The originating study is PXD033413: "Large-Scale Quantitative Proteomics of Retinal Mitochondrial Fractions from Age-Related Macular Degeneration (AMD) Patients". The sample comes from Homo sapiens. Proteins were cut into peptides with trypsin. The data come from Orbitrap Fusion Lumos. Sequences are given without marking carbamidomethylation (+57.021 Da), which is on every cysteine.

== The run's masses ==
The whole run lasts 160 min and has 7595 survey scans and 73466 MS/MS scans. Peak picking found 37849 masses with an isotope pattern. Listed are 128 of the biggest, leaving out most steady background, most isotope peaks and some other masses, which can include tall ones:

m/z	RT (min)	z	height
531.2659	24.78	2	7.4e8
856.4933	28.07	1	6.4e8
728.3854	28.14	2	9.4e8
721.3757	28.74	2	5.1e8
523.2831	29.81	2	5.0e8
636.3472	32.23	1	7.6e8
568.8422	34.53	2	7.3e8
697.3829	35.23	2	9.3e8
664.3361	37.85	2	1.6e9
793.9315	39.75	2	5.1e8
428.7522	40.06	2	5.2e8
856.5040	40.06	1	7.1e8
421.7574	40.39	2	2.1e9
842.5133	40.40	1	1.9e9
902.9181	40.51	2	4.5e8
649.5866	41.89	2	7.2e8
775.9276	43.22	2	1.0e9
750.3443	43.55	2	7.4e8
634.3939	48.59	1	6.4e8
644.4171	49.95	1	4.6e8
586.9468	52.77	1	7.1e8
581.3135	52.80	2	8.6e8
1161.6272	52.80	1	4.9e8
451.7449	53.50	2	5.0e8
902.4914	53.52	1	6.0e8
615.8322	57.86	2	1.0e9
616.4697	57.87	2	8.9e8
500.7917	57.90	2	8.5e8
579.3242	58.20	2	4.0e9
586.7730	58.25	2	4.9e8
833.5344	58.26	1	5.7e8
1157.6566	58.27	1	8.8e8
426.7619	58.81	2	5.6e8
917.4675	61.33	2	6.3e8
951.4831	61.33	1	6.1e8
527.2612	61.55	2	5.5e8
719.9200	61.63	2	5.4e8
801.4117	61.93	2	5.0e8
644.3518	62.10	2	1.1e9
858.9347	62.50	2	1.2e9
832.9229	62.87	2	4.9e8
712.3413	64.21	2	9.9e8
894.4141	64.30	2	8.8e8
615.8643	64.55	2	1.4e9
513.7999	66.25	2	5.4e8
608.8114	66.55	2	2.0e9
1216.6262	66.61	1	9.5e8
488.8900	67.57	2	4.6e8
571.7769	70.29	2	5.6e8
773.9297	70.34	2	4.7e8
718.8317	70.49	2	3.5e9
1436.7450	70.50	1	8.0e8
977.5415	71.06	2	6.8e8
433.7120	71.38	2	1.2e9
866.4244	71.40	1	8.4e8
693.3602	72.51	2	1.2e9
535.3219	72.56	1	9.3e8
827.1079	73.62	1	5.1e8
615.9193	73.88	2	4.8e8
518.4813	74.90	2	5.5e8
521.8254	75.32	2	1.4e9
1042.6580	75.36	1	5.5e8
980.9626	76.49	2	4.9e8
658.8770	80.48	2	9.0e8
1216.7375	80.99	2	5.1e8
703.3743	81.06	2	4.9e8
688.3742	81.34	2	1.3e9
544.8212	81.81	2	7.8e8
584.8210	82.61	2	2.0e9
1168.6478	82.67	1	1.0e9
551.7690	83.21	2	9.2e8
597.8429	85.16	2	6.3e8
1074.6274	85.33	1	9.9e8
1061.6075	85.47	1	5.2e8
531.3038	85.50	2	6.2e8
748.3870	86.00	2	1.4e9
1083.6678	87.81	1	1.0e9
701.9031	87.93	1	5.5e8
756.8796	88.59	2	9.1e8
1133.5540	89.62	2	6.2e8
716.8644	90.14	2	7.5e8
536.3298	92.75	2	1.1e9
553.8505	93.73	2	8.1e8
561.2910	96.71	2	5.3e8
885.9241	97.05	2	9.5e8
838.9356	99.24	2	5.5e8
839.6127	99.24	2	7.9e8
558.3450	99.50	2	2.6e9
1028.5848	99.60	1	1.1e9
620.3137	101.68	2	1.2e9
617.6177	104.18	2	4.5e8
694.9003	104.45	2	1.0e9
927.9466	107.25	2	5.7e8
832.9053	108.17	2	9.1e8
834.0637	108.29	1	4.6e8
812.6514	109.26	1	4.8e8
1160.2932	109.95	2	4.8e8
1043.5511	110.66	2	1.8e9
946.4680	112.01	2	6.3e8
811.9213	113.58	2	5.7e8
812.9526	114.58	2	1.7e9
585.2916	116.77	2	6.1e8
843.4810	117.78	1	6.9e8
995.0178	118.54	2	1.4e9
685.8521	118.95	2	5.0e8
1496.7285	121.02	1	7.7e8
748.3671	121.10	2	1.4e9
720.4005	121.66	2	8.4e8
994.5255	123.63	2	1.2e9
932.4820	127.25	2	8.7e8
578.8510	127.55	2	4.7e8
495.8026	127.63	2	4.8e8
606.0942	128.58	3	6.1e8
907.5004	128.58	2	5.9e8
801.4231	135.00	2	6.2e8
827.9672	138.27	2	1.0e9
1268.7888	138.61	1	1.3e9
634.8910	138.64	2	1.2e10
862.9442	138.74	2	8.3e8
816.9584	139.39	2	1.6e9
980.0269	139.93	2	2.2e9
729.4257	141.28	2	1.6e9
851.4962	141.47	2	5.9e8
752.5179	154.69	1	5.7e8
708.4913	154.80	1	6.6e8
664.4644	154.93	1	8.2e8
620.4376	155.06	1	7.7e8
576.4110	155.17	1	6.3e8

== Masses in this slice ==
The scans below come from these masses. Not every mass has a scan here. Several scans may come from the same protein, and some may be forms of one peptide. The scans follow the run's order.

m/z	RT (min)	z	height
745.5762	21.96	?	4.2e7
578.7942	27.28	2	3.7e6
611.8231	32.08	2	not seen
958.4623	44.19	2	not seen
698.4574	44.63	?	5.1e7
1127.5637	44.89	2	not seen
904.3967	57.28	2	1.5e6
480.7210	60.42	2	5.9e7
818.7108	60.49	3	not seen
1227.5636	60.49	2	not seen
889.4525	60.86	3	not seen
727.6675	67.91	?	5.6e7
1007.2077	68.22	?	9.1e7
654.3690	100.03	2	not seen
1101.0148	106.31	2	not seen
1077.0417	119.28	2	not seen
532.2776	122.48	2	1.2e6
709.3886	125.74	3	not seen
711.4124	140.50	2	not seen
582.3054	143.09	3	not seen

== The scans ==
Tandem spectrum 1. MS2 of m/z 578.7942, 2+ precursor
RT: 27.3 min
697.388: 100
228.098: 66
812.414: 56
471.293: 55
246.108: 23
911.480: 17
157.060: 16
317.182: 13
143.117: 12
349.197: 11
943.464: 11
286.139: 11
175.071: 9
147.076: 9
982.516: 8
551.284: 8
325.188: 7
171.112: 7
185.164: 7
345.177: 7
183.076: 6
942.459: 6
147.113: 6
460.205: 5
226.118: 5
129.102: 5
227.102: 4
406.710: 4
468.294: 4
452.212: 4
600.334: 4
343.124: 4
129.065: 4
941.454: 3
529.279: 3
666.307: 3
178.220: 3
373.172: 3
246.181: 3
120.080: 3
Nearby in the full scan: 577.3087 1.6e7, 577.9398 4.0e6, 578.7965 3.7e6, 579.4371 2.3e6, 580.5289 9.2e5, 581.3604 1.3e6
Putative peptide: SSAVDPEPQVK [99%]
Interpreted peaks: y1-H2O 129.10; internal AV-CO 143.12; a2 147.08; y1 147.11; b2-H2O 157.06; internal AV 171.11; b2 175.07; internal PQ 226.12; internal PE 227.10; b3-H2O 228.10; b3 246.11; y2 246.18; internal AVD 286.14; a4 317.18; internal PQV 325.19; b4 345.18; y6++ 349.20; internal SAVD 373.17; y7++ 406.71; internal PEPQ 452.21; b5 460.21; y4 471.29; internal PEPQV 551.28; y5 600.33; y6 697.39; y7 812.41; y8 911.48; y9 982.52

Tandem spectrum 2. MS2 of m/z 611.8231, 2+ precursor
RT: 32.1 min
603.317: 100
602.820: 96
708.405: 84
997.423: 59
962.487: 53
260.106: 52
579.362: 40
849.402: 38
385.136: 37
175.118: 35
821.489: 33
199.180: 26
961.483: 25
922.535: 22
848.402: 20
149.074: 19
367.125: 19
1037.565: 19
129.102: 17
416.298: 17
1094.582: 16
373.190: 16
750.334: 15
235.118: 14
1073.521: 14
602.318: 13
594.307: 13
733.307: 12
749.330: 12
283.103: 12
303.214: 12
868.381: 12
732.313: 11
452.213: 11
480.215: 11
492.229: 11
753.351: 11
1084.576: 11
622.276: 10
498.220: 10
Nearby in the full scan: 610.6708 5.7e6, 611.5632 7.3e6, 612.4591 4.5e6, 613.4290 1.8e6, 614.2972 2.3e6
Putative peptide: QGDTIEYLKR [99%]
Interpreted peaks: y1 175.12; b3-H2O 283.10; y2 303.21; b4-NH3 385.14; y3 416.30; b5-NH3 498.22; y4 579.36; prec-H2O++ 602.82; prec-NH3++ 603.32; y5 708.41; y6 821.49; y7 922.54; y8 1037.57; y9 1094.58
Looks chimeric with: MQLVQESEEK (2+, m/z 610.79): b2 260.11; b3 373.19; y4 492.23; y6 749.33; y7 848.40; y8 961.48

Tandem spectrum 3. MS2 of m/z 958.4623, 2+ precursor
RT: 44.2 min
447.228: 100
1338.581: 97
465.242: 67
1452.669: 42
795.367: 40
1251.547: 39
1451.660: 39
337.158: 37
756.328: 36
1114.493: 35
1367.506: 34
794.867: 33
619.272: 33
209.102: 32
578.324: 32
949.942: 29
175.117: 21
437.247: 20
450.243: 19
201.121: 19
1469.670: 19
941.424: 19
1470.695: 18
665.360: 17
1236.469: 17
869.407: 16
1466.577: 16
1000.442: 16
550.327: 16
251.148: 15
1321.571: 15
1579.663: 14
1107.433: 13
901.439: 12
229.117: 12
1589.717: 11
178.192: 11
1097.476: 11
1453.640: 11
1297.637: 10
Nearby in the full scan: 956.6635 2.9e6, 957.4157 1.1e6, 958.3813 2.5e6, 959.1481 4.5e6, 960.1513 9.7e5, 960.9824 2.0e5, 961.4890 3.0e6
Putative peptide: DLVHLSHNMLHGDGTNR [99%]
Interpreted peaks: y1 175.12; a2 201.12; b2 229.12; internal HL 251.15; a4 437.25; y4 447.23; b4 465.24; a5 550.33; b5 578.32; y6 619.27; b6 665.36; y7 756.33; y14++ 794.87; y14++ isotope 795.37; y8 869.41; prec-NH3++ 949.94; y9 1000.44; y10-NH3 1097.48; y10 1114.49; y11 1251.55; b11 1297.64; y12-NH3 1321.57; y12 1338.58; y13 1451.66; b13-NH3 1452.67; b13 1469.67
Looks chimeric with: AHQLVMEGYNWCHDR (2+, m/z 958.42): b2 209.10; b3 337.16; b4 450.24; y8 1107.43; y9 1236.47; y10 1367.51; y11 1466.58; y12 1579.66

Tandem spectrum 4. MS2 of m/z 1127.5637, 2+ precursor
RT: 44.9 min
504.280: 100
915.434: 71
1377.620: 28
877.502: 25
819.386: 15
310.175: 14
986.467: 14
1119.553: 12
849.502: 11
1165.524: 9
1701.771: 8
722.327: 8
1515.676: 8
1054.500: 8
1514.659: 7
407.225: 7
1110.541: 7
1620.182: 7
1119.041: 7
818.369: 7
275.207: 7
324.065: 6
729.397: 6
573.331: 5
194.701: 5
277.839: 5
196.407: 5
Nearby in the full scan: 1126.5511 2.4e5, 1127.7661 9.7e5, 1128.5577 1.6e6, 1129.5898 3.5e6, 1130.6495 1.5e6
Putative peptide: KLALQWHPDNFQNEEEKK [60%]
Interpreted peaks: y2 275.21; a7 849.50; b7 877.50; b17++ 1054.50; prec-NH3++ 1119.04; prec-NH3++ isotope 1119.55; y9 1165.52; y11 1377.62; y12 1514.66

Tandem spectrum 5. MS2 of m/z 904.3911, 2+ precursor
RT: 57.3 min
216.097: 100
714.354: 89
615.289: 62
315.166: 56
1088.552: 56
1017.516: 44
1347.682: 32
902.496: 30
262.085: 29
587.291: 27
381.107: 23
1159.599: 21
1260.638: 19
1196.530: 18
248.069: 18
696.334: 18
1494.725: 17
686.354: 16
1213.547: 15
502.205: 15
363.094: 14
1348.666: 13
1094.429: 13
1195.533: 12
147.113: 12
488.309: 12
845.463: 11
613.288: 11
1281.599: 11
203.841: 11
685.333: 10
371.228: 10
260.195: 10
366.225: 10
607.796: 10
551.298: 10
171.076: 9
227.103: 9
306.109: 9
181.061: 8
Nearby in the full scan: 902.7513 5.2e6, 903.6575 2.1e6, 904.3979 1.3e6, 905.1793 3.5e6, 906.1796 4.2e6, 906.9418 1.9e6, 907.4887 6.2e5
Putative peptide: YNSHLVPEDGTLTCSD [90%]
Interpreted peaks: y3-H2O 363.09; y3 381.11; b4 502.21; a5 587.29; b5 615.29; b6 714.35; y10 1094.43; b11-H2O 1195.53; b11-NH3 1196.53; b11 1213.55

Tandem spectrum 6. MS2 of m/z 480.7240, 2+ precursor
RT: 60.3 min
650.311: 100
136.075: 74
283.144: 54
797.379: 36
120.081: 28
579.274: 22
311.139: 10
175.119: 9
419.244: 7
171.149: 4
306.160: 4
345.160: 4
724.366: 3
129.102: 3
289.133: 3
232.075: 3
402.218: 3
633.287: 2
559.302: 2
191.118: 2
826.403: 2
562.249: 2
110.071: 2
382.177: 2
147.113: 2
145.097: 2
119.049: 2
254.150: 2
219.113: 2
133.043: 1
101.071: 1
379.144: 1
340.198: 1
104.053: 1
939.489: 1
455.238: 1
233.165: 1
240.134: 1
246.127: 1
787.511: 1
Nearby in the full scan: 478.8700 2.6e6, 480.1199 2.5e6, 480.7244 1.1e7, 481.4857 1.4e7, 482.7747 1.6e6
Putative peptide: YFACLMR [99%]
Interpreted peaks: immonium M 104.05; immonium F 120.08; immonium C(cam) 133.04; immonium Y 136.08; y1 175.12; internal FA-CO 191.12; internal FA 219.11; internal AC 232.08; a2 283.14; y2-NH3 289.13; y2 306.16; b2 311.14; internal ACL 345.16; internal FAC 379.14; b3 382.18; y3-NH3 402.22; y3 419.24; y4-NH3 562.25; y4 579.27; y5-NH3 633.29; y5 650.31; y6 797.38

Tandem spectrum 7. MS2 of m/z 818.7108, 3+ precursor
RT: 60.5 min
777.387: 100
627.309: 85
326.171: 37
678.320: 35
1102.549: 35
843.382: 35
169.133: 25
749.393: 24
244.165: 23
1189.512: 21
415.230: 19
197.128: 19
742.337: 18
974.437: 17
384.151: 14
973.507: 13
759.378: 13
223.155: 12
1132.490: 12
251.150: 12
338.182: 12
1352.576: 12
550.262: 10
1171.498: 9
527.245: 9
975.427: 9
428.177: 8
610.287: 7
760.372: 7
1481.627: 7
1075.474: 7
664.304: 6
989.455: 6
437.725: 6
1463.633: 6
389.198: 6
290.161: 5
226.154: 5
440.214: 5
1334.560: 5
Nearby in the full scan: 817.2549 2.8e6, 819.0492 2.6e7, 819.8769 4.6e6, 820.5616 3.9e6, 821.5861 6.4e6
Putative peptide: HISPDQVPVEYGGTMTDPDGNPK [99%]
Interpreted peaks: internal VP-CO 169.13; internal VP 197.13; a2 223.16; y2-H2O 226.15; y2 244.17; b2 251.15; internal PVE 326.17; b3 338.18; internal PDGN 384.15; b7++ 389.20; y4 415.23; internal SPDQ 428.18; b8++ 437.73; internal PDQV 440.21; b5 550.26; y6-NH3 610.29; y6 627.31; b6 678.32; y7 742.34; a7 749.39; b7-H2O 759.38; b7 777.39; y8 843.38; b9 973.51; y10 1075.47; b10 1102.55; y11 1132.49; y12-H2O 1171.50; y12 1189.51; y13-H2O 1334.56; y13 1352.58; y14 1481.63

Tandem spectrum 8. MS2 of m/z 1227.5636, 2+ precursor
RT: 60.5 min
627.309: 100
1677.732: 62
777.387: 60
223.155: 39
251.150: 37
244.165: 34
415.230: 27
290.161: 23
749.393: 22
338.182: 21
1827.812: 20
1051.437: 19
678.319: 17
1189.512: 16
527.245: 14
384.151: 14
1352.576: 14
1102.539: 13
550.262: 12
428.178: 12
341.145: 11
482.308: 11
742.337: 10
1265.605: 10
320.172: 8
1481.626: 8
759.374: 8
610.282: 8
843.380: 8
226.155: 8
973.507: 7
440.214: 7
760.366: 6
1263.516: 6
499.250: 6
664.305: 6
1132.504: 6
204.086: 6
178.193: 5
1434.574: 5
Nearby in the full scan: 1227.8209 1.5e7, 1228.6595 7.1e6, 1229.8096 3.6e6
Same neutral mass as scan 7, at another charge and at about the same time. Shared peaks include that scan's y4, y6, y7, y8, y11, y12, y13 and y14.
Putative peptide: HISPDQVPVEYGGTMTDPDGNPK [99%]
Interpreted peaks: a2 223.16; y2-H2O 226.16; y2 244.17; b2 251.15; b3-H2O 320.17; b3 338.18; internal PDQ 341.15; internal PDGN 384.15; y4 415.23; internal SPDQ 428.18; internal PDQV 440.21; b5 550.26; y6-NH3 610.28; y6 627.31; b6 678.32; y7 742.34; a7 749.39; b7-H2O 759.37; b7-NH3 760.37; b7 777.39; y8 843.38; b9 973.51; b10 1102.54; y11 1132.50; y12 1189.51; b11 1265.61; y13 1352.58; y14 1481.63; y16 1677.73; b17 1827.81

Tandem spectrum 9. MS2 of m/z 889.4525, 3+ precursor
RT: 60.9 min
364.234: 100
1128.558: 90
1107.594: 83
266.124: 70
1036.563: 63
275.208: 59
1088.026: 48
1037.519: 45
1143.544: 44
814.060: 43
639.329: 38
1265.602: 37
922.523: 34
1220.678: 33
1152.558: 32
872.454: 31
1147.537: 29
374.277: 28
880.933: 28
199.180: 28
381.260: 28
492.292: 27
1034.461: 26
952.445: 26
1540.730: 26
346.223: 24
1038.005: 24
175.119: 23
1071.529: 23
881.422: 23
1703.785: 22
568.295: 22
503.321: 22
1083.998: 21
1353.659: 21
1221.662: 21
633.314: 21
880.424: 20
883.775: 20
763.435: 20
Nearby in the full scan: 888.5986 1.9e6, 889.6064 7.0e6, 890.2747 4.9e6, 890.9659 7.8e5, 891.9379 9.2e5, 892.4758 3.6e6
Putative peptide: LLHQTGLSLYSTSHGFYEEEVKK [99%]
Interpreted peaks: a2 199.18; internal HQ 266.12; y2 275.21; b3-H2O 346.22; b3 364.23; y3 374.28; b4 492.29; y4 503.32; y10++ 633.31; b7 763.44; y21+++ 814.06; prec-NH3+++ 883.78; y16++ 952.45; y18++ 1037.52; y8 1071.53; y19++ 1088.03; y9 1128.56; y20-NH3++ 1143.54; y10 1265.60; y13 1540.73; y14 1703.79
Looks chimeric with: VDSANALANGLIAGGHAAR (2+, m/z 889.47): y1 175.12; y6 568.30; y7 639.33; y10 922.52; y11 1036.56; y12 1107.59; y13 1220.68

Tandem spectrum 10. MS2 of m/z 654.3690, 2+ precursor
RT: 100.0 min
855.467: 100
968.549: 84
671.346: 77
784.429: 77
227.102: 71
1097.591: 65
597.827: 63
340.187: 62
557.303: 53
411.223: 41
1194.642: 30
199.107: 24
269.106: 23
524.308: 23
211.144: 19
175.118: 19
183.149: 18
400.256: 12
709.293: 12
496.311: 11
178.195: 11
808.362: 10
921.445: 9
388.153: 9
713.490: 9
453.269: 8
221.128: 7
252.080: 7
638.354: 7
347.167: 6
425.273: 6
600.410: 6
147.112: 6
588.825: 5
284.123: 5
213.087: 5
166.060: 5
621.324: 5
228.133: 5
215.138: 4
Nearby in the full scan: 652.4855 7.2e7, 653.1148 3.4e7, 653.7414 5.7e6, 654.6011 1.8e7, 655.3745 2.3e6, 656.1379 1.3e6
Putative peptide: IPELAINPLGDR [99%]
Interpreted peaks: y1 175.12; a2 183.15; internal PE-CO 199.11; b2 211.14; internal PE 227.10; internal IN 228.13; b3 340.19; y3 347.17; internal PELA 411.22; a4 425.27; b4 453.27; a5 496.31; b5 524.31; y5 557.30; y11-H2O++ 588.83; y11++ 597.83; internal PELAIN 638.35; y6 671.35; y7 784.43; y8 855.47; y9 968.55; y10 1097.59; y11 1194.64

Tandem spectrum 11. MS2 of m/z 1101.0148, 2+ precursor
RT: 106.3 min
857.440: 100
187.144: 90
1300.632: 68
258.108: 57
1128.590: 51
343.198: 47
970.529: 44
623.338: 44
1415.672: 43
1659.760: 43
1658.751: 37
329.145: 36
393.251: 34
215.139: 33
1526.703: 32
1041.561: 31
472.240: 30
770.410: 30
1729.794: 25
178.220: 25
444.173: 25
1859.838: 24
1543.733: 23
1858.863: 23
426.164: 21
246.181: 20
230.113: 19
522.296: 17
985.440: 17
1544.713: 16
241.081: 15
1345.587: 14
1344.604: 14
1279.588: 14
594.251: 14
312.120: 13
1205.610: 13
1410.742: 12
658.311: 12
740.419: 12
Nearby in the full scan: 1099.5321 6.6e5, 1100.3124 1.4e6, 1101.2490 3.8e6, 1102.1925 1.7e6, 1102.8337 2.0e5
Putative peptide: TIQEADQDGDSAISFTEFVK [99%]
Interpreted peaks: a2 187.14; b2 215.14; internal QE-CO 230.11; y2 246.18; internal QE 258.11; internal QEA 329.15; b3 343.20; y3 393.25; internal QEAD 444.17; b4 472.24; y4 522.30; y5 623.34; b6 658.31; y6 770.41; y7 857.44; y8 970.53; y18-NH3++ 985.44; y9 1041.56; y10 1128.59; y12 1300.63; b13 1344.60; y13 1415.67; y14-NH3 1526.70; y14 1543.73; y15 1658.75; y15 isotope 1659.76; y16 1729.79; y17 1858.86

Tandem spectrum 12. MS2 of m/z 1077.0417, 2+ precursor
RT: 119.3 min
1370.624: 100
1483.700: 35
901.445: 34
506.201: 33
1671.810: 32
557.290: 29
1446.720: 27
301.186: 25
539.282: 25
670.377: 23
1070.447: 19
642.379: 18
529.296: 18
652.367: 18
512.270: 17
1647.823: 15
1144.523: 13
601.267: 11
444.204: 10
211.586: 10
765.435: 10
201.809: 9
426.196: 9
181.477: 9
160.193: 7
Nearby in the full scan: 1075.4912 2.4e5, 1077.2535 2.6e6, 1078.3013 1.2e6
Putative peptide: SGLGELILPENEPGSS[Formyl]IMPGK [20%] or SGLGELILPENEPGS[Formyl]SIMPGK [20%]
Interpreted peaks (top candidate): y3 301.19; b5-H2O 426.20; b5 444.20; a6 529.30; b6-H2O 539.28; b6 557.29; internal PGSS[Formyl]IM 601.27; a7 642.38; b7-H2O 652.37; b7 670.38; b8-H2O 765.44; y9 901.45; y11 1144.52; y13 1370.62; y14 1483.70

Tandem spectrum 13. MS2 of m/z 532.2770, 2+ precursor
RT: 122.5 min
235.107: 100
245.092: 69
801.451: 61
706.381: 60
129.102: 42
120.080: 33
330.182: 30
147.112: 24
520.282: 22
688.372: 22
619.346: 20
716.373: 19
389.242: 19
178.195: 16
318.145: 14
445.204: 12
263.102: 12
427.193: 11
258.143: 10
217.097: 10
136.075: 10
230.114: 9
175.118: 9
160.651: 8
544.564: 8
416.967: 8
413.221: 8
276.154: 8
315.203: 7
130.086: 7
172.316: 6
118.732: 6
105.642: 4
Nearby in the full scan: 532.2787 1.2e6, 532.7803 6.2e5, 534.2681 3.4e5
Putative peptide: D[Dehydrated]FLSVMLEK [55%] or DFLS[Dehydrated]VMLEK [30%]
Interpreted peaks (top candidate): immonium F 120.08; y1-H2O 129.10; y1-NH3 130.09; y1 147.11; a2 217.10; b2 245.09; y2-H2O 258.14; y2 276.15; internal SVM 318.15; a3 330.18; y3 389.24; b4-H2O 427.19; b4 445.20; y4 520.28; y5 619.35; y6-H2O 688.37; y6 706.38; y7-H2O 801.45

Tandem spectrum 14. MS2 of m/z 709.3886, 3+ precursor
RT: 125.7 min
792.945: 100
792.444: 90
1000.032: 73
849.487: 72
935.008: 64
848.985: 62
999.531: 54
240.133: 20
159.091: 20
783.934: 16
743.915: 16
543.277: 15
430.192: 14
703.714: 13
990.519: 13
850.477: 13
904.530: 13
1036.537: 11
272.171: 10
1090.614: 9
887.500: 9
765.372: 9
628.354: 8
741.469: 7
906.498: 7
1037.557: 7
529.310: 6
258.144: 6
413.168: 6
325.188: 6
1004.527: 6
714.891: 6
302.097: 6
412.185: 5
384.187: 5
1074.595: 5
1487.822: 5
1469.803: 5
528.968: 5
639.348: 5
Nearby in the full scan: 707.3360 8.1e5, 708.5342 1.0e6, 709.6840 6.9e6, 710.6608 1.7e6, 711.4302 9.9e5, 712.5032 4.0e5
Putative peptide: KEGDLPPLWWYIVTRPR [99%]
Interpreted peaks: immonium W 159.09; b2-H2O 240.13; b2 258.14; y2 272.17; internal EGD 302.10; b4-H2O 412.19; b4-NH3 413.17; b4 430.19; b5 543.28; prec-NH3+++ 703.71; y6 741.47; y11++ 743.92; y12-NH3++ 783.93; y12++ 792.44; y12++ isotope 792.95; y13++ 848.99; y13++ isotope 849.49; y7-NH3 887.50; y7 904.53; y14++ 906.50; y15++ 935.01; y16-H2O++ 990.52; y16++ 999.53; y16++ isotope 1000.03; b9 1036.54; y8 1090.61; y11-NH3 1469.80

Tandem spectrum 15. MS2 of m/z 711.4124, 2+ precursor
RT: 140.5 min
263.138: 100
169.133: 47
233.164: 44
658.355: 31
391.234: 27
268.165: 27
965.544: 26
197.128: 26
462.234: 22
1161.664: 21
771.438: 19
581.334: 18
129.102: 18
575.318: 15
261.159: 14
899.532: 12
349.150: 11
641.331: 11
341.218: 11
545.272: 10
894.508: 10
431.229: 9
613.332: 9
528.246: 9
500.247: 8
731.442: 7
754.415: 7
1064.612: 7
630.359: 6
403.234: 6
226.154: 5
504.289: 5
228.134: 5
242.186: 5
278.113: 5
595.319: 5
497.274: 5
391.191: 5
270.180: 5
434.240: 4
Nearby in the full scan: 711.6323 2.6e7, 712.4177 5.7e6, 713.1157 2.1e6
Putative peptide: LFPVAYNLIKPF [99%]
Interpreted peaks: internal PV-CO 169.13; internal PV 197.13; internal KP 226.15; internal NL 228.13; a2 233.16; internal IK 242.19; b2 261.16; y2 263.14; internal PVA 268.17; internal YN 278.11; internal NLI 341.22; internal AYN 349.15; y3 391.23; internal PVAY 431.23; internal AYNL 462.23; internal PVAYN 545.27; y10++ 581.33; internal PVAYNL 658.36; y6 731.44; y7 894.51; y8 965.54; y9 1064.61; y10 1161.66

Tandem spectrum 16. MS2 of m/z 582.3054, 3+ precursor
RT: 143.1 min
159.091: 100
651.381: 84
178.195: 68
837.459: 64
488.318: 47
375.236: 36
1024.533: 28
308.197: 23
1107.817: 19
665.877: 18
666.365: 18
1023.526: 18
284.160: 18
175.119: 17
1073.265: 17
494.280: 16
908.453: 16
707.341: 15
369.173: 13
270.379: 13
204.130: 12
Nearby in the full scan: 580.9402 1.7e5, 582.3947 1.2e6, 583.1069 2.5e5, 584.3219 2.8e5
Putative peptide: EGDLPPLWWYIVTR [99%]
Interpreted peaks: immonium W 159.09; y1 175.12; internal LPP 308.20; y3 375.24; y4 488.32; y5 651.38; y10++ 665.88; y6 837.46; b8 908.45; y7 1023.53

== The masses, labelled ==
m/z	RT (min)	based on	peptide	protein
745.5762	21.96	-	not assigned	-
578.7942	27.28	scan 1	SSAVDPEPQVK	HP1BP3
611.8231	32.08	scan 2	QGDTIEYLKR	TMEM192
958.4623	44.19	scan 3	DLVHLSHNMLHGDGTNR	CPT2
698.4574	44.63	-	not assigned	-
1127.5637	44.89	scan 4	KLALQWHPDNFQNEEEKK (uncertain)	DNAJC3, if the peptide is right
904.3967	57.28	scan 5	YNSHLVPEDGTLTCSD	SEC14L2
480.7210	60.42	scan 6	YFACLMR	NDUFB9
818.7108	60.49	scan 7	HISPDQVPVEYGGTMTDPDGNPK	SEC14L2
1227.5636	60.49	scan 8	HISPDQVPVEYGGTMTDPDGNPK	SEC14L2
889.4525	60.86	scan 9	LLHQTGLSLYSTSHGFYEEEVKK	ECHDC1
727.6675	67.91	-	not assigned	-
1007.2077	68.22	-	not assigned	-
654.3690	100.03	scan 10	IPELAINPLGDR	CHP1
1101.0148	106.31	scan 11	TIQEADQDGDSAISFTEFVK	CHP1
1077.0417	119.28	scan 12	SGLGELILPENEPGSS[Formyl]IMPGK (only a guess)	FH, if the peptide is right
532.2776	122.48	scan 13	D[Dehydrated]FLSVMLEK (site uncertain)	GSTK1
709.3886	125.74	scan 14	KEGDLPPLWWYIVTRPR	NDUFB9
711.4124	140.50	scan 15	LFPVAYNLIKPF	SEC14L2
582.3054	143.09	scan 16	EGDLPPLWWYIVTR	NDUFB9

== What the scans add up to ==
- Scans 5, 7, 8 and 15: 3 peptides of SEC14-like protein 2 (SEC14L2, O76054). These scans cover residues 197-208, 231-253 and 342-357 of its 403 residues.
- Scans 6, 14 and 16: 3 peptides of NADH dehydrogenase [ubiquinone] 1 beta subcomplex subunit 9 (NDUFB9, Q9Y6M9). These scans cover residues 39-45 and 159-175 of its 179 residues.
- Scans 10 and 11: 2 peptides of Calcineurin B homologous protein 1 (CHP1, Q99653). These scans cover residues 54-65 and 159-178 of its 195 residues.